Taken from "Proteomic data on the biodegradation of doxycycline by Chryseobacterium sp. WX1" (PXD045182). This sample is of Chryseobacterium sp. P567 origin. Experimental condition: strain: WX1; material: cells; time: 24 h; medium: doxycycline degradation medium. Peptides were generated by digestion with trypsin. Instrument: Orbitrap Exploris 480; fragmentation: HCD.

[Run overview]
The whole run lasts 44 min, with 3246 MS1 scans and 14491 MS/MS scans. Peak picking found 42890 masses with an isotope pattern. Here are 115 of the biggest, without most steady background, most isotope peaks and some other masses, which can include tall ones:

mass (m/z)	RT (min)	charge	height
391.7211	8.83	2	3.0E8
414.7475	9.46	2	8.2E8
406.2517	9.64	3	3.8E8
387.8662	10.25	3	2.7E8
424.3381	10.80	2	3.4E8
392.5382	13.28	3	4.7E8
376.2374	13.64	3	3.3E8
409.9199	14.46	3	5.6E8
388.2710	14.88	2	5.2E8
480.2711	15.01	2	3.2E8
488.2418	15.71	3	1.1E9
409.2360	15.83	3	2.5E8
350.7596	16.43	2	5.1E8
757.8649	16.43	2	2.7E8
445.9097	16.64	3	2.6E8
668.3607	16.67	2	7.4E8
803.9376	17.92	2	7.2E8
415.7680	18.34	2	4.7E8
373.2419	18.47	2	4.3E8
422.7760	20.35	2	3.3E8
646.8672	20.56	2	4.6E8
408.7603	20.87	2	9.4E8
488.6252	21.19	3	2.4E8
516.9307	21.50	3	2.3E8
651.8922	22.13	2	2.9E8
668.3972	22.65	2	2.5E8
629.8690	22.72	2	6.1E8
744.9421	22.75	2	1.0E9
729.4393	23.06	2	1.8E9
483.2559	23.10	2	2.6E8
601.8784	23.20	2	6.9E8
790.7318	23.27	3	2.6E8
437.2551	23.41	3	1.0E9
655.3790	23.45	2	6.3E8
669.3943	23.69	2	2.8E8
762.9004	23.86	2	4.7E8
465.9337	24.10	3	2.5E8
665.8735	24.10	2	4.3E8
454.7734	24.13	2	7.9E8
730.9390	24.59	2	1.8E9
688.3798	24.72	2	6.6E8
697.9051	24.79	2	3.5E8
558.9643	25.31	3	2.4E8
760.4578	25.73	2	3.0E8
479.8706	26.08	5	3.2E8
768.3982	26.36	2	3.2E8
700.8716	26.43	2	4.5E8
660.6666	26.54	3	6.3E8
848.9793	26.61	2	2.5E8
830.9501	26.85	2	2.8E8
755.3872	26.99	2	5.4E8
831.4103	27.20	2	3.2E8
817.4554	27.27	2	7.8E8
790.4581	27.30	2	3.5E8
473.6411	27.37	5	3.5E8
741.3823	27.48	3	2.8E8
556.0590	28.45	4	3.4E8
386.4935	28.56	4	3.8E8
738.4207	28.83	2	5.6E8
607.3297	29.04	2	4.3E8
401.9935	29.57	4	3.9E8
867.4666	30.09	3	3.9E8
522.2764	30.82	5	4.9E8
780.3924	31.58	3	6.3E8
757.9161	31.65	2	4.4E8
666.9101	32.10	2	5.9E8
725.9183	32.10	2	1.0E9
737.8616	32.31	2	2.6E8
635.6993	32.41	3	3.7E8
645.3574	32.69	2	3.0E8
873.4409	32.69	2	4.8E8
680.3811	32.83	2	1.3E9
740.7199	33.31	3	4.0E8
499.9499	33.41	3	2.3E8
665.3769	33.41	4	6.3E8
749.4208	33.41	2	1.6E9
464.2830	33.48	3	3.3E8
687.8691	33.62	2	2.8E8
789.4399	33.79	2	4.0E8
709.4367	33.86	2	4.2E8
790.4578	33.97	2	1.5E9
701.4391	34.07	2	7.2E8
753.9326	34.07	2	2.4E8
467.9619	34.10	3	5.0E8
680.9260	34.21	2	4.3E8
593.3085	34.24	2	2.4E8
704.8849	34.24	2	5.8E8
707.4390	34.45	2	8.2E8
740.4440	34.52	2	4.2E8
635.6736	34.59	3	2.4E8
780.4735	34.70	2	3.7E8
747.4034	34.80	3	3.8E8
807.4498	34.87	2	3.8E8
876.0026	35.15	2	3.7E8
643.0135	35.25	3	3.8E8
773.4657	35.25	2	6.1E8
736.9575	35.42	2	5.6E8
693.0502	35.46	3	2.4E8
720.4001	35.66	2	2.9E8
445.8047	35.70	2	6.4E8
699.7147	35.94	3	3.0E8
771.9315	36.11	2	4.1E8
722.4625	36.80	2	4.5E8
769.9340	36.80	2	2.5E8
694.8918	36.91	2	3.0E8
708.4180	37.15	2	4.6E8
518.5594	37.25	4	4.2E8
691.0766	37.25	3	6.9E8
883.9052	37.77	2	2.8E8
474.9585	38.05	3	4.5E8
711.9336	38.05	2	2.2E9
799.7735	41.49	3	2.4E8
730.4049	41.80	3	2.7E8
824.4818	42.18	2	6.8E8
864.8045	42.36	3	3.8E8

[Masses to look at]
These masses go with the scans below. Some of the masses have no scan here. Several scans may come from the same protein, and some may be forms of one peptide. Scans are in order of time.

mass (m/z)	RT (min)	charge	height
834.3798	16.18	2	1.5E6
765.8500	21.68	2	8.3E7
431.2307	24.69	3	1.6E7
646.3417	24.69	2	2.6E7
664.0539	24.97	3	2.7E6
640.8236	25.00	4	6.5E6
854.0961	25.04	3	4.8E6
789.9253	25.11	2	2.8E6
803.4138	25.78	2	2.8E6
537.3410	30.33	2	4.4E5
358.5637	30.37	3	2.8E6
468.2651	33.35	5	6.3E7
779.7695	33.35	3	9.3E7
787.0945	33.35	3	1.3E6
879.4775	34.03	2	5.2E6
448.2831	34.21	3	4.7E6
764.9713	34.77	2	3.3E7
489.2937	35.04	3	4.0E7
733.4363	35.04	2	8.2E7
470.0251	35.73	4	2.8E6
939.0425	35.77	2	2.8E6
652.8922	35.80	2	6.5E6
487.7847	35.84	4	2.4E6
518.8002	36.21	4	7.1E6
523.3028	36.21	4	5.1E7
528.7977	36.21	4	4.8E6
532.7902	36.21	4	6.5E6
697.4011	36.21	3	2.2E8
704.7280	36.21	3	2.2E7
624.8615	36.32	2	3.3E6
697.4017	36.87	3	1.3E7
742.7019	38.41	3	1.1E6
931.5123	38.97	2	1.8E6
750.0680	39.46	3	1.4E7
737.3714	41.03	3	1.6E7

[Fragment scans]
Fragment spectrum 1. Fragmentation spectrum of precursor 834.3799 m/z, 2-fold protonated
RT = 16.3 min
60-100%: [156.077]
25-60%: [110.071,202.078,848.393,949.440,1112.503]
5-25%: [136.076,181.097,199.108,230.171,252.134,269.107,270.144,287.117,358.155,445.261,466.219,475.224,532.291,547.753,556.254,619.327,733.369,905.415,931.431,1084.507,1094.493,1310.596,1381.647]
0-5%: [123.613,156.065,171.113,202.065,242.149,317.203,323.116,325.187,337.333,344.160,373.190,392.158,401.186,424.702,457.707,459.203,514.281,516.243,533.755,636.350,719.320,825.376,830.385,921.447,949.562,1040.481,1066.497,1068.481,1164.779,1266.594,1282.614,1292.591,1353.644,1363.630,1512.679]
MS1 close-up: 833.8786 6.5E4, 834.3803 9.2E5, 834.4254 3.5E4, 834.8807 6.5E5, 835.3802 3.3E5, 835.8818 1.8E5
Peak assignments:
156.08: y_1
287.12: y_2
358.16: y_3
459.20: y_4
556.25: y_5
719.32: y_6
317.20: b_1
445.26: b_2
532.29: b_3
619.33: b_4
733.37: b_5
848.39: b_6
949.44: b_7
1112.50: b_8
1310.60: b_10
1381.65: b_11
1512.68: b_12
269.11: y_2-H2O
514.28: b_3-H2O
830.39: b_6-H2O
931.43: b_7-H2O
1094.49: b_8-H2O
1292.59: b_10-H2O
1363.63: b_11-H2O
921.45: a_7
1084.51: a_8
1282.61: a_10
1353.64: a_11
825.38: p-H2O 2+
171.11: int. PT-CO
181.10: int. PT-H2O
199.11: int. PT
252.13: int. PTA-H2O
270.14: int. PTA
401.19: int. PTAM
110.07: imm H
136.08: imm Y
230.17: whole tag
First choice: [+229.1629]-SQSSNDTYPTAMH 99%
Protein: Fumarate hydratase class II (fumC, A0A411DP64, Chryseobacterium indologenes)

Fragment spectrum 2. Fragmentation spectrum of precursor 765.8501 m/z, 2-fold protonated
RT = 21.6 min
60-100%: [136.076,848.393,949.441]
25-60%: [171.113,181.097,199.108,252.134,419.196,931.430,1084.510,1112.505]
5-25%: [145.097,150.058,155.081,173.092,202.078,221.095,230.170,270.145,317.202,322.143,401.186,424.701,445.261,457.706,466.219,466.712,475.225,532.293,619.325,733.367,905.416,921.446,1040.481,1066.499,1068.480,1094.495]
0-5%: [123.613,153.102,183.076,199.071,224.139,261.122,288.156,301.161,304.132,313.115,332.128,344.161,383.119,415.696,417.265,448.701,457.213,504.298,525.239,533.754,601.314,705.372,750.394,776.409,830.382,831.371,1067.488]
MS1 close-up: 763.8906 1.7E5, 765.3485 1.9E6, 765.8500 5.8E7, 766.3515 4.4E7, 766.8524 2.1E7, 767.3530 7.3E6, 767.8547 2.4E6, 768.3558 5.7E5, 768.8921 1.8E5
Compared with scan 1, this peptide measures about 137.06 Da lighter. The peaks in common include scan 1's b_1, b_2, b_3, b_4, b_5, b_6, b_7 and b_8. Shifted by that mass: scan 1's y_2 to 150.06 (y_1 here), y_3 to 221.10 (y_2 here), y_4 to 322.14 (y_3 here), y_5 to 419.20 (y_4 here).
Peak assignments:
150.06: y_1
221.10: y_2
322.14: y_3
419.20: y_4
317.20: b_1
445.26: b_2
532.29: b_3
619.33: b_4
733.37: b_5
848.39: b_6
949.44: b_7
1112.51: b_8
304.13: y_3-H2O
401.19: y_4-H2O
601.31: b_4-H2O
830.38: b_6-H2O
831.37: b_6-NH3
931.43: b_7-H2O
1094.50: b_8-H2O
417.27: a_2
504.30: a_3
705.37: a_5
921.45: a_7
1084.51: a_8
145.10: int. TA-CO
155.08: int. TA-H2O
171.11: int. PT-CO
173.09: int. TA
181.10: int. PT-H2O
199.11: int. PT
252.13: int. PTA-H2O
261.12: int. YP
270.15: int. PTA
136.08: imm Y
230.17: whole tag
First choice: [+229.1629]-SQSSNDTYPTAM 99%
Protein: Fumarate hydratase class II (fumC, A0A411DP64, Chryseobacterium indologenes)

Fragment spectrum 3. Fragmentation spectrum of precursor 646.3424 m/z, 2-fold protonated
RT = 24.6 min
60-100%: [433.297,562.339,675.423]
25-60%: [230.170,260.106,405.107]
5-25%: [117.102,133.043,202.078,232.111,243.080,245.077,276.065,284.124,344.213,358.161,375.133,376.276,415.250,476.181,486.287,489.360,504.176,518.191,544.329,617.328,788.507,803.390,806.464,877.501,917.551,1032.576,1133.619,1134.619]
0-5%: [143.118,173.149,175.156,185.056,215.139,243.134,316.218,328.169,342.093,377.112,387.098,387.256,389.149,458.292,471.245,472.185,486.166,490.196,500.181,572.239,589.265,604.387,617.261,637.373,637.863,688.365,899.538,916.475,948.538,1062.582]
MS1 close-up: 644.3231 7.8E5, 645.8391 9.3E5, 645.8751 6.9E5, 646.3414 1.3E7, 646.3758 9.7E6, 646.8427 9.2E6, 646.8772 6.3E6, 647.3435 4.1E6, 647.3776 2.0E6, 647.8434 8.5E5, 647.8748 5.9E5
Peak assignments:
376.28: y_1
433.30: y_2
562.34: y_3
675.42: y_4
788.51: y_5
917.55: y_6
1032.58: y_7
260.11: b_2
375.13: b_3
504.18: b_4
617.26: b_5
544.33: y_3-H2O
899.54: y_6-H2O
486.17: b_4-H2O
232.11: a_2
476.18: a_4
589.27: a_5
215.14: int. EI-CO
243.13: int. EI
245.08: int. DE
276.07: int. C[+57.0215]D
358.16: int. DEI
387.10: int. C[+57.0215]DE-H2O
405.11: int. C[+57.0215]DE
471.25: int. DEIL
518.19: int. C[+57.0215]DEI
133.04: imm C(cam)
230.17: whole tag
First choice: VC[+57.0215]DEILEGK[+229.1629] 99%
Protein: Fumarate hydratase class II (fumC, A0A411DP64, Chryseobacterium indologenes)

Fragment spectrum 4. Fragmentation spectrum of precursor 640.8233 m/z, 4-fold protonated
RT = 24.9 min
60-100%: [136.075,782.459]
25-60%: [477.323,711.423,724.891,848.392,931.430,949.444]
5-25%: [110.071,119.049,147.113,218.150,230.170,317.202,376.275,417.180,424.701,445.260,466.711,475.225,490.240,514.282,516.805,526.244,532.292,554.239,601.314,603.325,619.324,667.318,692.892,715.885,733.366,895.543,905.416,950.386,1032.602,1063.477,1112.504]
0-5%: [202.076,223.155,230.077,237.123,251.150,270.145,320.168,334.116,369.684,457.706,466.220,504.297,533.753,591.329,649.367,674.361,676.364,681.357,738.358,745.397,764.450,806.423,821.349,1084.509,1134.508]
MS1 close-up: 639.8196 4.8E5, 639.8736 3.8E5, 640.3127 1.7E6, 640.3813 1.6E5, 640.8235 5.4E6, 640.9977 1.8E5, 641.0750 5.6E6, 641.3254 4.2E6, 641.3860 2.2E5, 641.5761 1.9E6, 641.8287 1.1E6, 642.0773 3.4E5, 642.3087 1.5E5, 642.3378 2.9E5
Relative to scan 1, the neutral mass is about 892.52 Da heavier. The peaks in common include that scan's b_1, b_2, b_3, b_4, b_5, b_6, b_7 and b_8.
Peak assignments:
376.28: y_1
477.32: y_2
711.42: y_4
782.46: y_5
895.54: y_6
1032.60: y_7
516.81: y_7 2+
676.36: y_10 2+
724.89: y_11 2+
806.42: y_12 2+
317.20: b_1
445.26: b_2
532.29: b_3
619.32: b_4
733.37: b_5
848.39: b_6
949.44: b_7
1112.50: b_8
764.45: y_5-H2O
692.89: y_11-CH4SO 2+
715.89: y_11-H2O 2+
514.28: b_3-H2O
601.31: b_4-H2O
931.43: b_7-H2O
504.30: a_3
591.33: a_4
1084.51: a_8
223.16: int. HI-CO
230.08: int. ND
251.15: int. HI
270.15: int. PTA
417.18: int. PTAM[+15.9949]
554.24: int. PTAM[+15.9949]H
667.32: int. PTAM[+15.9949]HI
110.07: imm H
136.08: imm Y
230.17: whole tag
First choice: [+229.1629]-SQSSNDTYPTAM[+15.9949]HIAAYTK[+229.1629] 99%
Protein: Fumarate hydratase class II (fumC, A0A411DP64, Chryseobacterium indologenes)

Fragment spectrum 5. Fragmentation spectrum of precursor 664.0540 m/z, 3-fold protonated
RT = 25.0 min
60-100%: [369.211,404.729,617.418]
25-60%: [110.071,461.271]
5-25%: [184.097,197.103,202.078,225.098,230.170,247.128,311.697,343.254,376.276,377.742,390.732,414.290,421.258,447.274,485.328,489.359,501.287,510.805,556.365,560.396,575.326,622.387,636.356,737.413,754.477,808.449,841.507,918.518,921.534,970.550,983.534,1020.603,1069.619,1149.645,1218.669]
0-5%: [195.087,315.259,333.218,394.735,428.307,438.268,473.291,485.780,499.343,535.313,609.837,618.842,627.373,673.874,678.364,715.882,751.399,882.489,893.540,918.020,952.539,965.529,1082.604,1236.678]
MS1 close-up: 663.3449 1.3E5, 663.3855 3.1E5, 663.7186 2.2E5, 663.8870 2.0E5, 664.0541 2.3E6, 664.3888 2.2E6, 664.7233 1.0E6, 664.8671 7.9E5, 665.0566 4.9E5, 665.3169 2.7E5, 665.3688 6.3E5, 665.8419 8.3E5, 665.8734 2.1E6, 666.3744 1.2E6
Peak assignments:
376.28: y_1
489.36: y_2
560.40: y_3
617.42: y_4
754.48: y_5
377.74: y_5 2+
841.51: y_6
421.26: y_6 2+
970.55: y_7
485.78: y_7 2+
1069.62: y_8
535.31: y_8 2+
627.37: y_10 2+
343.25: b_1
414.29: b_2
485.33: b_3
622.39: b_4
311.70: b_4 2+
737.41: b_5
369.21: b_5 2+
808.45: b_6
404.73: b_6 2+
921.53: b_7
461.27: b_7 2+
1020.60: b_8
510.81: b_8 2+
1149.65: b_9
575.33: b_9 2+
1236.68: b_10
618.84: b_10 2+
715.88: b_12 2+
751.40: b_13 2+
952.54: y_7-H2O
1218.67: b_10-H2O
609.84: b_10-H2O 2+
678.36: b_11-H2O 2+
315.26: a_1
893.54: a_7
195.09: int. HG
197.10: int. SH-CO
225.10: int. SH
110.07: imm H
230.17: whole tag
First choice: [+229.1629]-LAAHDAIVESHGALK[+229.1629] 99%
Protein: Fumarate hydratase class II (fumC, A0A411DP64, Chryseobacterium indologenes)

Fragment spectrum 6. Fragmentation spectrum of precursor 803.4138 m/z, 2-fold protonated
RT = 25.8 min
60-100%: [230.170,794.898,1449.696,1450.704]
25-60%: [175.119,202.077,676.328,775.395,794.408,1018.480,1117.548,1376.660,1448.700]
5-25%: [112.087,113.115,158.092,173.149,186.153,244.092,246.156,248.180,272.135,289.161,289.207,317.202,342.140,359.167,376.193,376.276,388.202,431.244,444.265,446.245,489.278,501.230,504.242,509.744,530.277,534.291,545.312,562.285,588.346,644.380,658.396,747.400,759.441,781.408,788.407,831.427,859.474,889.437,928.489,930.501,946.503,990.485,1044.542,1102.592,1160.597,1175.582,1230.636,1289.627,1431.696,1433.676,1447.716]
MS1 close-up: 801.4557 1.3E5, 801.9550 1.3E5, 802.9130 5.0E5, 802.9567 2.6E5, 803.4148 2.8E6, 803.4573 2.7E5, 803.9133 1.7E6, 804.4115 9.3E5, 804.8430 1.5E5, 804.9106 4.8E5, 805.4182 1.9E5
Peak assignments:
175.12: y_1
289.16: y_2
376.19: y_3
489.28: y_4
588.35: y_5
831.43: y_7
930.50: y_8
1044.54: y_9
1175.58: y_10
1289.63: y_11
317.20: b_1
431.24: b_2
562.29: b_3
676.33: b_4
775.40: b_5
889.44: b_6
1018.48: b_7
1117.55: b_8
1230.64: b_9
1431.70: b_11
158.09: y_1-NH3
272.14: y_2-NH3
359.17: y_3-NH3
289.21: a_1
534.29: a_3
747.40: a_5
990.49: a_7
794.41: p-H2O 2+
794.90: p-NH3 2+
244.09: int. NE
112.09: imm R-NH3
230.17: whole tag
First choice: [+229.1629]-SNMNVNEVISNR 99%
Protein: Fumarate hydratase class II (fumC, A0A411DP64, Chryseobacterium indologenes)

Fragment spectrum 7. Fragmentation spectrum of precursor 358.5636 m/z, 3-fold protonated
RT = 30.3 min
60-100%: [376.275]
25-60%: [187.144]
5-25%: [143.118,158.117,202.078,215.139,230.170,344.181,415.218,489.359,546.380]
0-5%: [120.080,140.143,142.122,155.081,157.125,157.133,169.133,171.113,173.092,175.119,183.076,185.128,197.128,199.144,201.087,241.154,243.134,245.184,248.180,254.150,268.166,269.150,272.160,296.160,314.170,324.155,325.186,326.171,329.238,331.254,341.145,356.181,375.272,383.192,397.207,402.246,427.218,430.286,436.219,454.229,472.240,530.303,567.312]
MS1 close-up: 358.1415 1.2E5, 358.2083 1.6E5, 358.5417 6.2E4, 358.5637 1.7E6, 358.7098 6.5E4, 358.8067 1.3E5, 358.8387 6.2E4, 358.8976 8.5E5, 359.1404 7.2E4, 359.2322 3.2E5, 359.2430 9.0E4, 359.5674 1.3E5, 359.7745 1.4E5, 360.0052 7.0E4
Peak assignments:
376.28: y_1
489.36: y_2
245.18: y_2 2+
546.38: y_3
215.14: b_2
344.18: b_3
415.22: b_4
197.13: b_2-H2O
326.17: b_3-H2O
397.21: b_4-H2O
567.31: b_6-H2O
187.14: a_2
143.12: int. LG-CO
157.13: int. AL-CO
171.11: int. LG
173.09: int. EA-CO
183.08: int. EA-H2O
185.13: int. AL
201.09: int. EA
296.16: int. EAL-H2O
314.17: int. EAL
230.17: whole tag
First choice: ITEALGLK[+229.1629] 99%
Protein: Aminotransferase class I and II (EU348_15475, A0A411DQ96, Chryseobacterium indologenes)

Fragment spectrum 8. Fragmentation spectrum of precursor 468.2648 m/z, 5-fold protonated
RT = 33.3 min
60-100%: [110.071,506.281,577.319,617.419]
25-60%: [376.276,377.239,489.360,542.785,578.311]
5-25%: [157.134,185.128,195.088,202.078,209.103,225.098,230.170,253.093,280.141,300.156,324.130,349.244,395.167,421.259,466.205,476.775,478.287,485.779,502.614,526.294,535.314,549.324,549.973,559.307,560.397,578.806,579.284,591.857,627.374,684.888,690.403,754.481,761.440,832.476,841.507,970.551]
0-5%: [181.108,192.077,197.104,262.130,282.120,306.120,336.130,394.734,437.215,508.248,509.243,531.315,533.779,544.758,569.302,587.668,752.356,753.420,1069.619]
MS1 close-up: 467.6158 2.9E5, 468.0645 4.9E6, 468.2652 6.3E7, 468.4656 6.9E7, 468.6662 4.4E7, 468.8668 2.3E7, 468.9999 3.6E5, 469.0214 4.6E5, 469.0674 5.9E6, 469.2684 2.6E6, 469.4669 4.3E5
Relative to scan 5, the neutral mass is about 347.15 Da heavier. Recurring here: scan 5's y_5, y_6, y_6 2+, y_7, y_7 2+, y_8, y_8 2+ and y_10 2+. Moved by the same mass, divided by the ion's charge: that scan's b_1 to 690.40 (b_4 here), b_2 to 761.44 (b_5 here), b_3 to 832.48 (b_6 here), b_5 2+ to 542.79 (b_8 2+ here).
Peak assignments:
376.28: y_1
489.36: y_2
560.40: y_3
617.42: y_4
754.48: y_5
841.51: y_6
421.26: y_6 2+
970.55: y_7
485.78: y_7 2+
1069.62: y_8
535.31: y_8 2+
591.86: y_9 2+
627.37: y_10 2+
684.89: y_11 2+
753.42: y_12 2+
502.61: y_12 3+
526.29: y_13 3+
549.97: y_14 3+
587.67: y_15 3+
377.24: b_1
506.28: b_2
577.32: b_3
690.40: b_4
761.44: b_5
832.48: b_6
542.79: b_8 2+
476.78: y_7-H2O 2+
559.31: b_3-H2O
533.78: b_8-H2O 2+
569.30: b_9-H2O 2+
349.24: a_1
478.29: a_2
549.32: a_3
157.13: int. AL-CO
181.11: int. AH-CO
185.13: int. AL
195.09: int. HG
197.10: int. SH-CO
209.10: int. AH
225.10: int. SH
253.09: int. HD
280.14: int. AAH
282.12: int. SHG
300.16: int. DAI
324.13: int. AHD
395.17: int. AAHD
437.22: int. HDAI
110.07: imm H
230.17: whole tag
First choice: [+229.1629]-FEALAAHDAIVESHGALK[+229.1629] 99%
Protein: Fumarate hydratase class II (fumC, A0A411DP64, Chryseobacterium indologenes)

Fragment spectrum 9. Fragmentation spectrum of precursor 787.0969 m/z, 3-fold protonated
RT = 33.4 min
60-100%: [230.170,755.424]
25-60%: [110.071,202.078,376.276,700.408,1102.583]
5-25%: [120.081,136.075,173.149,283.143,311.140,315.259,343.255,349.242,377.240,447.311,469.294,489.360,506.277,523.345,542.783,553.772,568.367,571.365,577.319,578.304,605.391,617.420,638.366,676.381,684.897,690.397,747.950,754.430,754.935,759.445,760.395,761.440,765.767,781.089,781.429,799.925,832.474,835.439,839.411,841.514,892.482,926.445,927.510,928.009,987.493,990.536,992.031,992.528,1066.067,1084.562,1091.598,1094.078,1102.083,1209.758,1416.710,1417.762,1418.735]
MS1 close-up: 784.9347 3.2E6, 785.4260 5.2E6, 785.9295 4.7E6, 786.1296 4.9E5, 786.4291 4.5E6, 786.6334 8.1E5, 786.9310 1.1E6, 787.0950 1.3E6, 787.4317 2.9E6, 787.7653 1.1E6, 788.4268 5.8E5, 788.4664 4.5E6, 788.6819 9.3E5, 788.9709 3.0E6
Compared with scan 8, the neutral mass is about 21.98 Da heavier. Shared peaks include that scan's b_4, b_5, b_6, b_8 2+, y_1, y_2, y_4 and y_6. Moved by the same mass, divided by the ion's charge: that scan's y_7 to 992.53, y_8 to 1091.60, y_10 2+ to 638.37.
Peak assignments:
376.28: y_1
489.36: y_2
617.42: y_4
841.51: y_6
992.53: y_7
1091.60: y_8
638.37: y_10 2+
799.93: y_13 2+
835.44: y_14 2+
927.51: y_16 2+
992.03: y_17 2+
377.24: b_1
506.28: b_2
577.32: b_3
690.40: b_4
761.44: b_5
832.47: b_6
1084.56: b_8
542.78: b_8 2+
578.30: b_9 2+
349.24: a_1
781.09: p-H2O 3+
781.43: p-NH3 3+
110.07: imm H
120.08: imm F
230.17: whole tag
928.01: y_16 2+ 13C
First choice: [+229.1629]-FEALAAHDAIVESHGALK[+229.1629] plus a sodium ion in place of a proton (+21.982 Da), site not determined 90%
Protein: Fumarate hydratase class II (fumC, A0A411DP64, Chryseobacterium indologenes)

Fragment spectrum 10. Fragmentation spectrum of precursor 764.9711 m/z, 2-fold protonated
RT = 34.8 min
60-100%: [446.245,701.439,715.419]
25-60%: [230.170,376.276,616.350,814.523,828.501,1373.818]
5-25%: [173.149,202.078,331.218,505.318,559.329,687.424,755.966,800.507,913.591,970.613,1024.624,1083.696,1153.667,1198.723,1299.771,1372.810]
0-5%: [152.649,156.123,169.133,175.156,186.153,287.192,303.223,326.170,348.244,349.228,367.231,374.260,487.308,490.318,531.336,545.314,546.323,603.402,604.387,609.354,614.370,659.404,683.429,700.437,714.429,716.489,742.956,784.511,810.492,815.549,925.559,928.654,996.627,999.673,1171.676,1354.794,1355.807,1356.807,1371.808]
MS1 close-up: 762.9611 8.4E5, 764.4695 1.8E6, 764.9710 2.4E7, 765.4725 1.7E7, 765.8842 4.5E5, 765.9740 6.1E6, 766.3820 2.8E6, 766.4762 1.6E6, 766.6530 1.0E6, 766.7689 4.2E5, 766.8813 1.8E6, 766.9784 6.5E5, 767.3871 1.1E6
Peak assignments:
376.28: y_1
505.32: y_2
604.39: y_3
701.44: y_4
814.52: y_5
913.59: y_6
970.61: y_7
1083.70: y_8
1198.72: y_9
331.22: b_1
446.25: b_2
559.33: b_3
616.35: b_4
715.42: b_5
828.50: b_6
925.56: b_7
1024.62: b_8
1153.67: b_9
487.31: y_2-H2O
683.43: y_4-H2O
810.49: b_6-H2O
303.22: a_1
531.34: a_3
687.42: a_5
800.51: a_6
996.63: a_8
755.97: p-H2O 2+
326.17: int. PVE
230.17: whole tag
First choice: [+229.1629]-TDLGVLPVEK[+229.1629] 99%
Protein: Fumarate hydratase class II (fumC, A0A411DP64, Chryseobacterium indologenes)

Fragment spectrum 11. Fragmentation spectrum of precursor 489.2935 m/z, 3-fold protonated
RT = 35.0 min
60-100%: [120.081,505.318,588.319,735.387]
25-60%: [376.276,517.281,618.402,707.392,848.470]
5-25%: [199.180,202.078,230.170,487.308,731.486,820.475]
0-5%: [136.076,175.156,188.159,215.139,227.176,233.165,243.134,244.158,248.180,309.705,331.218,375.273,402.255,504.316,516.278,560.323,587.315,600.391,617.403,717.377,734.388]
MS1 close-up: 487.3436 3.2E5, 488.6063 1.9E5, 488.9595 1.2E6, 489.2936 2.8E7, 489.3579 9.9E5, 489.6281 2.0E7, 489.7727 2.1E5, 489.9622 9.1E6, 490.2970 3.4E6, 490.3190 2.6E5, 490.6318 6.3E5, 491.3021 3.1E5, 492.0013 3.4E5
Peak assignments:
376.28: y_1
505.32: y_2
618.40: y_3
309.71: y_3 2+
731.49: y_4
331.22: b_1
402.26: b_2
517.28: b_3
588.32: b_4
735.39: b_5
848.47: b_6
487.31: y_2-H2O
244.16: y_2-H2O 2+
600.39: y_3-H2O
717.38: b_5-H2O
560.32: a_4
707.39: a_5
820.48: a_6
199.18: int. LI-CO
215.14: int. IE-CO
227.18: int. LI
243.13: int. IE
120.08: imm F
230.17: whole tag
First choice: [+229.1629]-TADAFLIEK[+229.1629] 99%
Protein: TrmH family RNA methyltransferase (EG352_15250, A0A1Z3W6F1, Chryseobacterium indologenes)

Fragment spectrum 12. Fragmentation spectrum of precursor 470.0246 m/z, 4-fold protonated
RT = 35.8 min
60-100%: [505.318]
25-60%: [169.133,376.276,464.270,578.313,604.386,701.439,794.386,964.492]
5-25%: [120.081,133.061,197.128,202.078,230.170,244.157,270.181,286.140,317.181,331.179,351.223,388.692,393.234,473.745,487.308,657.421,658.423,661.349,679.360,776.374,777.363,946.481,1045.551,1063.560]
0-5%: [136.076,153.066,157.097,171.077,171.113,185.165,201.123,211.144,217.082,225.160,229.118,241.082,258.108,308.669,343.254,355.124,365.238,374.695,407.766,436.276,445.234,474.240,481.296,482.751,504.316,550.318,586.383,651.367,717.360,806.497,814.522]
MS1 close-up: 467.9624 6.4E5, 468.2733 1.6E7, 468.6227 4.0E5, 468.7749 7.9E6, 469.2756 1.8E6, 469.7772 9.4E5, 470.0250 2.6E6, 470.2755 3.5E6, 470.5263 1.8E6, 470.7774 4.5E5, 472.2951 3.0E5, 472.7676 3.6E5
Relative to scan 10, the neutral mass is about 348.14 Da heavier. Shared peaks include that scan's y_1, y_2, y_3, y_4 and y_5. Shifted by that mass: that scan's b_1 to 679.36 (b_4 here), b_2 to 794.39 (b_5 here), b_4 to 964.49 (b_7 here), b_5 to 1063.56 (b_8 here).
Peak assignments:
376.28: y_1
505.32: y_2
604.39: y_3
701.44: y_4
351.22: y_4 2+
814.52: y_5
407.77: y_5 2+
393.23: b_1
464.27: b_2
578.31: b_3
679.36: b_4
794.39: b_5
964.49: b_7
1063.56: b_8
487.31: y_2-H2O
244.16: y_2-H2O 2+
661.35: b_4-H2O
776.37: b_5-H2O
777.36: b_5-NH3
946.48: b_7-H2O
1045.55: b_8-H2O
365.24: a_1
436.28: a_2
550.32: a_3
651.37: a_4
157.10: int. GV
169.13: int. PV-CO
171.11: int. LG
197.13: int. PV
201.12: int. DL-CO
211.14: int. LP
217.08: int. TD
229.12: int. DL
270.18: int. LGV
286.14: int. DLG
136.08: imm Y
230.17: whole tag
First choice: [+229.1629]-YANTDLGVLPVEK[+229.1629] 99%
Protein: Fumarate hydratase class II (fumC, A0A411DP64, Chryseobacterium indologenes)

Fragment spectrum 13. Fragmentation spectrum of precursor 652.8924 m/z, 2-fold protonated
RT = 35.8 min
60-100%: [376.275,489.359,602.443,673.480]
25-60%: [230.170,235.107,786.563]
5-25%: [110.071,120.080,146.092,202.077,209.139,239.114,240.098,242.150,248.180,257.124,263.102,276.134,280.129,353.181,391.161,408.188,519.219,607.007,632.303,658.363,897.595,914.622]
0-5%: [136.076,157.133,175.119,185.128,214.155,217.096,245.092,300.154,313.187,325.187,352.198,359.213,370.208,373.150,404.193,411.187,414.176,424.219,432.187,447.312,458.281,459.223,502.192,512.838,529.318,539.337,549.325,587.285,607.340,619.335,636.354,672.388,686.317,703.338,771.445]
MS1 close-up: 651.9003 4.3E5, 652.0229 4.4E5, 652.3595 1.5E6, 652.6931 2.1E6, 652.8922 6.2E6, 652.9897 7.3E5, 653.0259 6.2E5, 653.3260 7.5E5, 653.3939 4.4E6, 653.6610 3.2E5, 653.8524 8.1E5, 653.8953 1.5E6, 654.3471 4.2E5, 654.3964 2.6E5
Peak assignments:
376.28: y_1
489.36: y_2
602.44: y_3
673.48: y_4
786.56: y_5
914.62: y_6
263.10: b_2
391.16: b_3
519.22: b_4
632.30: b_5
703.34: b_6
897.60: y_6-NH3
245.09: b_2-H2O
373.15: b_3-H2O
502.19: b_4-NH3
686.32: b_6-NH3
235.11: a_2
157.13: int. LA-CO
185.13: int. LA
214.16: int. QL-CO
242.15: int. QL
257.12: int. QQ
276.13: int. FQ
313.19: int. QLA
370.21: int. QQL
404.19: int. FQQ
120.08: imm F
230.17: whole tag
First choice: DFQQLAIIK[+229.1629] 99%
Protein: Pantothenate synthetase (panC, A0A411DPY2, Chryseobacterium indologenes)

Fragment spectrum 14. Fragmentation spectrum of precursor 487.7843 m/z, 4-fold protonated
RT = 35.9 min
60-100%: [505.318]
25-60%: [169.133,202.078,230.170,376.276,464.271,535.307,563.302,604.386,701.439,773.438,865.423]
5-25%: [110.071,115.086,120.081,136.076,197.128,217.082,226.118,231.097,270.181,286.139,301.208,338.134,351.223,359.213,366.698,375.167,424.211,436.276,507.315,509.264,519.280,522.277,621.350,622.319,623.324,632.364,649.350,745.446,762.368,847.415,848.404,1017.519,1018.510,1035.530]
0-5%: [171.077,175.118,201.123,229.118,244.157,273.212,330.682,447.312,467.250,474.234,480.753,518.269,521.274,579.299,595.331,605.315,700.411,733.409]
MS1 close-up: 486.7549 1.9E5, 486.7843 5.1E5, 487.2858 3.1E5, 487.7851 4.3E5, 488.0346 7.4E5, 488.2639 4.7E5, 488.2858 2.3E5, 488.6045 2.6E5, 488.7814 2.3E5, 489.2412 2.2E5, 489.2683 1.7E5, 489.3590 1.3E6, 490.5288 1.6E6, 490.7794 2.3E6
Relative to scan 12, the neutral mass is about 71.04 Da heavier. Shared peaks include that scan's y_1, y_2, y_3, y_4 and y_4 2+. Moved by the same mass: scan 12's b_1 to 464.27 (b_2 here), b_2 to 535.31 (b_3 here), b_3 to 649.35 (b_4 here), b_5 to 865.42 (b_6 here), b_7 to 1035.53 (b_8 here).
Peak assignments:
376.28: y_1
505.32: y_2
604.39: y_3
701.44: y_4
351.22: y_4 2+
301.21: b_1
464.27: b_2
535.31: b_3
649.35: b_4
865.42: b_6
1035.53: b_8
244.16: y_2-H2O 2+
847.42: b_6-H2O
848.40: b_6-NH3
1017.52: b_8-H2O
1018.51: b_8-NH3
273.21: a_1
436.28: a_2
507.32: a_3
169.13: int. PV-CO
197.13: int. PV
201.12: int. DL-CO
217.08: int. TD
229.12: int. DL
270.18: int. LGV
286.14: int. DLG
136.08: imm Y
230.17: whole tag
First choice: [+229.1629]-AYANTDLGVLPVEK[+229.1629] 99%
Protein: Fumarate hydratase class II (fumC, A0A411DP64, Chryseobacterium indologenes)

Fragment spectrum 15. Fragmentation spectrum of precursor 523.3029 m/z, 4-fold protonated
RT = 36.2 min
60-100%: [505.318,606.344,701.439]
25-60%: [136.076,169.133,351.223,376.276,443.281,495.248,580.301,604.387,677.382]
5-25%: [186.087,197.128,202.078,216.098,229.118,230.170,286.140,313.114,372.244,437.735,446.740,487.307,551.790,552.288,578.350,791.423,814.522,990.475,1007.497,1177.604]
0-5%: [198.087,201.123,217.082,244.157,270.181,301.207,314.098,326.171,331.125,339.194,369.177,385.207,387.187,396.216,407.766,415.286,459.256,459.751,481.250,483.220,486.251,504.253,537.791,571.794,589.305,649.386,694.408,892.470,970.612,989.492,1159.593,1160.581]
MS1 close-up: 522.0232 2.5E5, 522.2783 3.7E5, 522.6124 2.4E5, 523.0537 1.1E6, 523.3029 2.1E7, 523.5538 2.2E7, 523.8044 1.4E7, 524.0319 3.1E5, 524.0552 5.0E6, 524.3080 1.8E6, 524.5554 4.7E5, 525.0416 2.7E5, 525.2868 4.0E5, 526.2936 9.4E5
Compared with scan 14, the neutral mass is about 142.07 Da heavier. The peaks in common include scan 14's b_1, y_1, y_2, y_3, y_4 and y_4 2+. Moved by the same mass: that scan's b_2 to 606.34 (b_4 here), b_3 to 677.38 (b_5 here), b_4 to 791.42 (b_6 here), b_6 to 1007.50 (b_8 here), b_8 to 1177.60 (b_10 here).
Peak assignments:
376.28: y_1
505.32: y_2
604.39: y_3
701.44: y_4
351.22: y_4 2+
814.52: y_5
407.77: y_5 2+
970.61: y_7
301.21: b_1
372.24: b_2
443.28: b_3
606.34: b_4
677.38: b_5
791.42: b_6
892.47: b_7
1007.50: b_8
1177.60: b_10
487.31: y_2-H2O
244.16: y_2-H2O 2+
989.49: b_8-H2O
990.48: b_8-NH3
1159.59: b_10-H2O
1160.58: b_10-NH3
415.29: a_3
578.35: a_4
649.39: a_5
169.13: int. PV-CO
186.09: int. AN
197.13: int. PV
198.09: int. NT-H2O
201.12: int. DL-CO
216.10: int. NT
217.08: int. TD
229.12: int. DL
270.18: int. LGV
286.14: int. DLG
313.11: int. NTD-H2O
326.17: int. PVE
331.13: int. NTD
385.21: int. DLGV
387.19: int. TDLG
136.08: imm Y
230.17: whole tag
First choice: [+229.1629]-AAAYANTDLGVLPVEK[+229.1629] 99%
Protein: Fumarate hydratase class II (fumC, A0A411DP64, Chryseobacterium indologenes)

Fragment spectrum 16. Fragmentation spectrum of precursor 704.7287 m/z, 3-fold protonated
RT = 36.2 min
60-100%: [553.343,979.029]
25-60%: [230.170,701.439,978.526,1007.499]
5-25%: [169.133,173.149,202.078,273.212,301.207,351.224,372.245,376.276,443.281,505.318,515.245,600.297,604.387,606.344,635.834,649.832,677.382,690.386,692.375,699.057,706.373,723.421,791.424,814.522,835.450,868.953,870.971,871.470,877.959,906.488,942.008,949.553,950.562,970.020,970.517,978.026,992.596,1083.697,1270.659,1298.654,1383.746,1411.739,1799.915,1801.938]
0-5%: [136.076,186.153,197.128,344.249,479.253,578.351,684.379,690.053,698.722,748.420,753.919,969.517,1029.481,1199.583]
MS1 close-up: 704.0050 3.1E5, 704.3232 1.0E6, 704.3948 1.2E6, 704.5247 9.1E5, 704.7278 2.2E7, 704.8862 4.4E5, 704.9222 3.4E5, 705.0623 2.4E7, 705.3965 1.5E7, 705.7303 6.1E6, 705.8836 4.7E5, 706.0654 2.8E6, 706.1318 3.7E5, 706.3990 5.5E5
Against scan 15, this peptide measures about 21.98 Da heavier. The peaks in common include scan 15's b_5, b_6, y_1, y_2, y_3, y_4, y_4 2+ and y_5. Moved by the same mass: scan 15's b_8 to 1029.48, b_10 to 1199.58.
Peak assignments:
376.28: y_1
505.32: y_2
604.39: y_3
701.44: y_4
351.22: y_4 2+
814.52: y_5
1083.70: y_8
753.92: y_12 2+
835.45: y_13 2+
870.97: y_14 2+
906.49: y_15 2+
301.21: b_1
372.25: b_2
443.28: b_3
606.34: b_4
677.38: b_5
791.42: b_6
1029.48: b_8
1199.58: b_10
1298.65: b_11
1411.74: b_12
273.21: a_1
344.25: a_2
578.35: a_4
1270.66: a_11
1383.75: a_12
698.72: p-H2O 3+
699.06: p-NH3 3+
136.08: imm Y
230.17: whole tag
871.47: y_14 2+ 13C
First choice: [+229.1629]-AAAYANTDLGVLPVEK[+229.1629] + a sodium ion in place of a proton (+21.982 Da) (site open) 90%
Protein: Fumarate hydratase class II (fumC, A0A411DP64, Chryseobacterium indologenes)

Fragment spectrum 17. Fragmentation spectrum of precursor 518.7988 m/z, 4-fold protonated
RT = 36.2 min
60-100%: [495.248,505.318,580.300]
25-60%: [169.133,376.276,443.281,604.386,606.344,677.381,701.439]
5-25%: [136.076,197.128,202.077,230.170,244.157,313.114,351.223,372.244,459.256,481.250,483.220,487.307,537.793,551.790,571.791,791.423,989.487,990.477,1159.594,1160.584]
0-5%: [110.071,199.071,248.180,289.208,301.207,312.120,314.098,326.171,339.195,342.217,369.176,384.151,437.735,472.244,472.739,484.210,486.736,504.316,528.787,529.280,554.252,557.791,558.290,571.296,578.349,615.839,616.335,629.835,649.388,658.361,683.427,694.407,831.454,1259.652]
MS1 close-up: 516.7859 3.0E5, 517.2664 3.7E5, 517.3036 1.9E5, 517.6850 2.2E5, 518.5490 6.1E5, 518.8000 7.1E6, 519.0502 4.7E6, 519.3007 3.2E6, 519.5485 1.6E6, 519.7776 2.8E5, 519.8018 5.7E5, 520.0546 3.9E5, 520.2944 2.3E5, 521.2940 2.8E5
Relative to scan 15, this peptide measures about 18.02 Da lighter. Recurring here: that scan's b_4, b_5, b_6, y_1, y_2, y_3, y_4 and y_4 2+. Shifted by that mass: that scan's b_8 to 989.49, b_10 to 1159.59.
Peak assignments:
376.28: y_1
505.32: y_2
604.39: y_3
701.44: y_4
351.22: y_4 2+
301.21: b_1
372.24: b_2
443.28: b_3
606.34: b_4
677.38: b_5
791.42: b_6
989.49: b_8
1159.59: b_10
487.31: y_2-H2O
244.16: y_2-H2O 2+
683.43: y_4-H2O
342.22: y_4-H2O 2+
578.35: a_4
649.39: a_5
169.13: int. PV-CO
197.13: int. PV
199.07: int. T[-18.0106]D
313.11: int. NT[-18.0106]D
326.17: int. PVE
369.18: int. T[-18.0106]DLG
384.15: int. ANT[-18.0106]D
136.08: imm Y
230.17: whole tag
First choice: [+229.1629]-AAAYANT[-18.0106]DLGVLPVEK[+229.1629] 85%; else [+229.1629]-AAAYANTD[-18.0106]LGVLPVEK[+229.1629] 5%
These differ only in where the modification sits.
Protein: Fumarate hydratase class II (fumC, A0A411DP64, Chryseobacterium indologenes)

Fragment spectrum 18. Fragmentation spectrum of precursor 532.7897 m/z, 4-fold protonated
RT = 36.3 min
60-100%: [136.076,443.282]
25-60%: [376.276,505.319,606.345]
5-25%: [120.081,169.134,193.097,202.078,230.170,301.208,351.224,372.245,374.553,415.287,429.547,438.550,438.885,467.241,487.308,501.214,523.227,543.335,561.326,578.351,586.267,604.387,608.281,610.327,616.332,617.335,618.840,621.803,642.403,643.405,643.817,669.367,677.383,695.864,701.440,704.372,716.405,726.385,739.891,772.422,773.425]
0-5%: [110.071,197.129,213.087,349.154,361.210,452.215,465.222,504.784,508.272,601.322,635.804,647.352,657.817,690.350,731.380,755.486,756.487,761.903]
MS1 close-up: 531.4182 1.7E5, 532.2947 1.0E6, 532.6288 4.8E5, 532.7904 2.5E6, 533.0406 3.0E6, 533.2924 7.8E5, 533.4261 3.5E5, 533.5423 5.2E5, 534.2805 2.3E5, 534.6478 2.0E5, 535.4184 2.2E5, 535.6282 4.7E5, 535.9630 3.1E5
Peak assignments: no assignments
First choice: unidentified

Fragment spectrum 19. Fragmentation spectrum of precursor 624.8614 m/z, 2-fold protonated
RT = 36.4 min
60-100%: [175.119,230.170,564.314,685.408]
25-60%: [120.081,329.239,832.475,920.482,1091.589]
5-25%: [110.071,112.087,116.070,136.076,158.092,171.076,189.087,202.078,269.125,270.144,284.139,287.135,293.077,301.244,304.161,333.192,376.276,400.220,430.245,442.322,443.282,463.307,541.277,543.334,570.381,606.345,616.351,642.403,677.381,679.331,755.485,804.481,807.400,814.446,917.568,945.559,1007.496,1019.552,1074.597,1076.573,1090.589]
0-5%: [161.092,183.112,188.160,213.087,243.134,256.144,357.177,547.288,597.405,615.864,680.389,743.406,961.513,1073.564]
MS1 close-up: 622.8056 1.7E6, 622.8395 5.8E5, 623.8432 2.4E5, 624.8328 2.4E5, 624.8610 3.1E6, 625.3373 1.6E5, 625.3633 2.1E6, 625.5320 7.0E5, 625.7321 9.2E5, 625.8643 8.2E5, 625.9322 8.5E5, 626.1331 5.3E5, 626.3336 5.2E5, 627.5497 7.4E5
Peak assignments:
175.12: y_1
304.16: y_2
564.31: y_4
807.40: y_6
920.48: y_7
329.24: b_1
442.32: b_2
570.38: b_3
685.41: b_4
832.48: b_5
945.56: b_6
1074.60: b_7
158.09: y_1-NH3
287.14: y_2-NH3
400.22: y_3-NH3
547.29: y_4-NH3
301.24: a_1
804.48: a_5
917.57: a_6
616.35: p-NH3 2+
243.13: int. IE
357.18: int. LQD
112.09: imm R-NH3
120.08: imm F
230.17: whole tag
First choice: [+229.1629]-VLQDFIER 99%
Protein: Pantothenate synthetase (panC, A0A411DPY2, Chryseobacterium indologenes)

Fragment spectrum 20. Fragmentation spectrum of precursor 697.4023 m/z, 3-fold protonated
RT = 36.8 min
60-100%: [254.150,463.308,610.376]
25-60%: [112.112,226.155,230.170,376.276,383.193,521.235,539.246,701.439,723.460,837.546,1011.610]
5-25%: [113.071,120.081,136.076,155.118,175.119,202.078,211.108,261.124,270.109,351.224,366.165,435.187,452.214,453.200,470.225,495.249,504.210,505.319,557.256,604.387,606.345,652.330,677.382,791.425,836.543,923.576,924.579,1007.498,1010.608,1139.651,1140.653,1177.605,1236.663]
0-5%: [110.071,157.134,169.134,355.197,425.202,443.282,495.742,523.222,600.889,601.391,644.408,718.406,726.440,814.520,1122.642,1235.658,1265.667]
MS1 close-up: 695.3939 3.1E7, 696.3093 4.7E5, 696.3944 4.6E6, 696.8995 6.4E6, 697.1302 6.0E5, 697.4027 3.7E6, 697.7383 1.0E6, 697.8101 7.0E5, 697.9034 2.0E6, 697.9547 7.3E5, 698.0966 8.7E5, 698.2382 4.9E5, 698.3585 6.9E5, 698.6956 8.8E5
Same neutral mass as scan 15, at another charge. The peaks in common include that scan's b_8, b_10, y_1, y_2, y_3, y_4, y_4 2+ and y_5.
Peak assignments:
376.28: y_1
505.32: y_2
604.39: y_3
701.44: y_4
351.22: y_4 2+
814.52: y_5
443.28: b_3
606.35: b_4
677.38: b_5
791.43: b_6
1007.50: b_8
1177.61: b_10
136.08: imm Y
230.17: whole tag
First choice: [+229.1629]-AAAYANTDLGVLPVEK[+229.1629] 99%
Protein: Fumarate hydratase class II (fumC, A0A411DP64, Chryseobacterium indologenes)

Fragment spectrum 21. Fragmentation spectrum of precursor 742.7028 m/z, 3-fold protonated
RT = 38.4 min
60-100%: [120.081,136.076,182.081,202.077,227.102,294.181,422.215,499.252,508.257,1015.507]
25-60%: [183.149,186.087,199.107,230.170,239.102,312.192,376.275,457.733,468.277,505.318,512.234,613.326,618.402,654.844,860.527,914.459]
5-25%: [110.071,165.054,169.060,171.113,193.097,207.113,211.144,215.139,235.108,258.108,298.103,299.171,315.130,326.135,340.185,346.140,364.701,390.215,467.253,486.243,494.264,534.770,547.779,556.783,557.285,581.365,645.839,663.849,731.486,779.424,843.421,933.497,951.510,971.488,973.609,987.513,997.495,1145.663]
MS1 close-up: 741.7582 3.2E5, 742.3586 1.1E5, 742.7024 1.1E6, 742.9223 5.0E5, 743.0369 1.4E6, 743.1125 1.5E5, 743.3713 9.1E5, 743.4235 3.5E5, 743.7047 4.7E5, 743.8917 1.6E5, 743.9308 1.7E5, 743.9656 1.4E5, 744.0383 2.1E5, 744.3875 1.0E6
Peak assignments:
182.08: y_1
239.10: y_2
326.14: y_3
468.28: b_2
581.37: b_3
364.70: b_4 2+
843.42: b_5
422.22: b_5 2+
914.46: b_6
457.73: b_6 2+
1015.51: b_7
508.26: b_7 2+
556.78: b_8 2+
613.33: b_9 2+
663.85: b_10 2+
779.42: b_5-CH4SO
951.51: b_7-CH4SO
997.50: b_7-H2O
499.25: b_7-H2O 2+
547.78: b_8-H2O 2+
654.84: b_10-H2O 2+
987.51: a_7
171.11: int. LG
183.15: int. PL-CO
186.09: int. GQ
199.11: int. TP
207.11: int. FS-CO
211.14: int. PL
215.14: int. LT
235.11: int. FS
258.11: int. QE
294.18: int. TPL-H2O
299.17: int. LGQ
312.19: int. TPL
315.13: int. GQE
110.07: imm H
120.08: imm F
136.08: imm Y
230.17: whole tag
557.29: b_8 2+ 13C
First choice: [+229.1629]-THLM[+15.9949]DATPLTLGQEFSGY 99%
Protein: Fumarate hydratase class II (fumC, A0A411DP64, Chryseobacterium indologenes)

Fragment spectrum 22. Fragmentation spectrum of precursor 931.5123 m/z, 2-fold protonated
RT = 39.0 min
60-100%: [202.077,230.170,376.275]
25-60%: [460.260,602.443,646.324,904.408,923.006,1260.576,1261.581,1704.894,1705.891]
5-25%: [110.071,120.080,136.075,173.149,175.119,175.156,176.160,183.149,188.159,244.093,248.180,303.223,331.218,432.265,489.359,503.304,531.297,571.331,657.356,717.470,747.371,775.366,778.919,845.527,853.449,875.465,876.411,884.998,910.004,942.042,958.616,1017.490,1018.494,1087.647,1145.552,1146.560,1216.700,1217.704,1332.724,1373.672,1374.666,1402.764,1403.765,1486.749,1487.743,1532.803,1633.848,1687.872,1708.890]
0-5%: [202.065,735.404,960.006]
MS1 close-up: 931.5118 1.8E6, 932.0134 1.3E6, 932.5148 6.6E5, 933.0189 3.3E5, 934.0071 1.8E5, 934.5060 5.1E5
Peak assignments:
376.28: y_1
489.36: y_2
602.44: y_3
717.47: y_4
845.53: y_5
958.62: y_6
1087.65: y_7
1216.70: y_8
1402.76: y_10
331.22: b_1
460.26: b_2
531.30: b_3
646.32: b_4
775.37: b_5
904.41: b_6
1017.49: b_7
1145.55: b_8
1260.58: b_9
1373.67: b_10
1486.75: b_11
657.36: y_9-H2O 2+
303.22: a_1
432.27: a_2
503.30: a_3
747.37: a_5
876.41: a_6
244.09: int. QD
230.17: whole tag
1018.49: b_7 13C
1146.56: b_8 13C
1261.58: b_9 13C
First choice: [+229.1629]-TEADEEIQDLLK[+229.1629] 99%
Protein: Aminotransferase class I and II (EU348_15475, A0A411DQ96, Chryseobacterium indologenes)

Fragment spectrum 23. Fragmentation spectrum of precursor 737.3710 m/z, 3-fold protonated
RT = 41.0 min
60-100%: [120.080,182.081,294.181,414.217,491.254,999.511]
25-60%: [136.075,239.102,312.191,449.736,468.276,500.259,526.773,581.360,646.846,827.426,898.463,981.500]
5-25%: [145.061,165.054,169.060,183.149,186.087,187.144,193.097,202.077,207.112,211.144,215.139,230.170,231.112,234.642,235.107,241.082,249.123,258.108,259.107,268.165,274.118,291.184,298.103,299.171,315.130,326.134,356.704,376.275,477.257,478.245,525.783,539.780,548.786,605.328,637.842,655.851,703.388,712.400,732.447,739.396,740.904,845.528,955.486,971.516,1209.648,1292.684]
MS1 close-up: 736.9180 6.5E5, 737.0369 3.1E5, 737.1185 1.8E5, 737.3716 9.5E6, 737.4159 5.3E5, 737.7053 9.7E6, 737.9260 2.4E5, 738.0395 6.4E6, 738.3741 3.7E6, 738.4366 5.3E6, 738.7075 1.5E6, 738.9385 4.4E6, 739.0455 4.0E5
Compared with scan 21, the neutral mass is about 16.00 Da lighter. Recurring here: that scan's b_2, b_3, y_1, y_2 and y_3. Moved by the same mass, divided by the ion's charge: that scan's b_4 2+ to 356.70, b_5 to 827.43, b_5 2+ to 414.22, b_6 to 898.46, b_6 2+ to 449.74.
Peak assignments:
182.08: y_1
239.10: y_2
326.13: y_3
468.28: b_2
234.64: b_2 2+
581.36: b_3
291.18: b_3 2+
712.40: b_4
356.70: b_4 2+
827.43: b_5
414.22: b_5 2+
898.46: b_6
449.74: b_6 2+
999.51: b_7
500.26: b_7 2+
548.79: b_8 2+
1209.65: b_9
605.33: b_9 2+
655.85: b_10 2+
740.90: b_12 2+
981.50: b_7-H2O
491.25: b_7-H2O 2+
539.78: b_8-H2O 2+
1292.68: b_10-H2O
646.85: b_10-H2O 2+
703.39: b_11-H2O 2+
971.52: a_7
145.06: int. SG
183.15: int. PL-CO
186.09: int. GQ
187.14: int. LT-CO
207.11: int. FS-CO
211.14: int. PL
215.14: int. LT
235.11: int. FS
258.11: int. QE
294.18: int. TPL-H2O
299.17: int. LGQ
312.19: int. TPL
315.13: int. GQE
120.08: imm F
136.08: imm Y
230.17: whole tag
First choice: [+229.1629]-THLMDATPLTLGQEFSGY 99%
Protein: Fumarate hydratase class II (fumC, A0A411DP64, Chryseobacterium indologenes)

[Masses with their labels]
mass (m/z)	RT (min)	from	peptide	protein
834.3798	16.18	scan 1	[+229.1629]-SQSSNDTYPTAMH	fumC
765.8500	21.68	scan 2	[+229.1629]-SQSSNDTYPTAM	fumC
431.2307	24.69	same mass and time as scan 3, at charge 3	VC[+57.0215]DEILEGK[+229.1629]	fumC
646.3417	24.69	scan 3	VC[+57.0215]DEILEGK[+229.1629]	fumC
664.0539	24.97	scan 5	[+229.1629]-LAAHDAIVESHGALK[+229.1629]	fumC
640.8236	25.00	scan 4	[+229.1629]-SQSSNDTYPTAM[+15.9949]HIAAYTK[+229.1629]	fumC
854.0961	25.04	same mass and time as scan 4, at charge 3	[+229.1629]-SQSSNDTYPTAM[+15.9949]HIAAYTK[+229.1629]	fumC
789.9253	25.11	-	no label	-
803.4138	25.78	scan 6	[+229.1629]-SNMNVNEVISNR	fumC
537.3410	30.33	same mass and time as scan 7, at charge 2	ITEALGLK[+229.1629]	Aminotransferase class I and II (A0A411DQ96)
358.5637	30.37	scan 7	ITEALGLK[+229.1629]	Aminotransferase class I and II (A0A411DQ96)
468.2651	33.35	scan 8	[+229.1629]-FEALAAHDAIVESHGALK[+229.1629]	fumC
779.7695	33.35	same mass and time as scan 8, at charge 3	[+229.1629]-FEALAAHDAIVESHGALK[+229.1629]	fumC
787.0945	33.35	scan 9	[+229.1629]-FEALAAHDAIVESHGALK[+229.1629] with a sodium ion in place of a proton (+21.982 Da) (unlocalised)	fumC
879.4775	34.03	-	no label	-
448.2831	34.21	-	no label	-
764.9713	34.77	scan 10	[+229.1629]-TDLGVLPVEK[+229.1629]	fumC
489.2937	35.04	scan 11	[+229.1629]-TADAFLIEK[+229.1629]	TrmH family RNA methyltransferase (A0A1Z3W6F1)
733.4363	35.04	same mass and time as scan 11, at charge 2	[+229.1629]-TADAFLIEK[+229.1629]	TrmH family RNA methyltransferase (A0A1Z3W6F1)
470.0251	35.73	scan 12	[+229.1629]-YANTDLGVLPVEK[+229.1629]	fumC
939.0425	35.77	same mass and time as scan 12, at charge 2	[+229.1629]-YANTDLGVLPVEK[+229.1629]	fumC
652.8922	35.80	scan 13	DFQQLAIIK[+229.1629]	panC
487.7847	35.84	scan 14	[+229.1629]-AYANTDLGVLPVEK[+229.1629]	fumC
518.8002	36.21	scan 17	[+229.1629]-AAAYANT[-18.0106]DLGVLPVEK[+229.1629] (site uncertain)	fumC
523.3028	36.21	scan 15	[+229.1629]-AAAYANTDLGVLPVEK[+229.1629]	fumC
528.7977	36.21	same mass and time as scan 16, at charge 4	[+229.1629]-AAAYANTDLGVLPVEK[+229.1629] plus a sodium ion in place of a proton (+21.982 Da), site not determined	fumC
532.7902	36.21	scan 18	no label	-
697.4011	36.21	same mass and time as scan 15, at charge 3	[+229.1629]-AAAYANTDLGVLPVEK[+229.1629]	fumC
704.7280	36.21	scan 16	[+229.1629]-AAAYANTDLGVLPVEK[+229.1629] and a sodium ion in place of a proton (+21.982 Da), position not fixed by the fragments	fumC
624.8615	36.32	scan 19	[+229.1629]-VLQDFIER	panC
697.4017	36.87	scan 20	[+229.1629]-AAAYANTDLGVLPVEK[+229.1629]	fumC
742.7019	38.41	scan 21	[+229.1629]-THLM[+15.9949]DATPLTLGQEFSGY	fumC
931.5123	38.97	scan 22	[+229.1629]-TEADEEIQDLLK[+229.1629]	Aminotransferase class I and II (A0A411DQ96)
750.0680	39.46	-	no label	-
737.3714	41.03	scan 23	[+229.1629]-THLMDATPLTLGQEFSGY	fumC

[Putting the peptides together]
- Scans 1, 2, 3, 4, 5, 6, 8, 9, 10, 12, 14, 15, 16, 17, 20, 21 and 23: 12 peptides of Fumarate hydratase class II (fumC, A0A411DP64, Chryseobacterium indologenes). These scans cover residues 54-69, 76-84, 102-113, 137-155, 187-204 and 265-282 of its 464 residues.
- Scans 7 and 22: 2 peptides of Aminotransferase class I and II (EU348_15475, A0A411DQ96, Chryseobacterium indologenes). These scans cover residues 57-64 and 80-91 of its 257 residues.
- Scans 13 and 19: 2 peptides of Pantothenate synthetase (panC, A0A411DPY2, Chryseobacterium indologenes). These scans cover residues 9-16 and 152-160 of its 282 residues.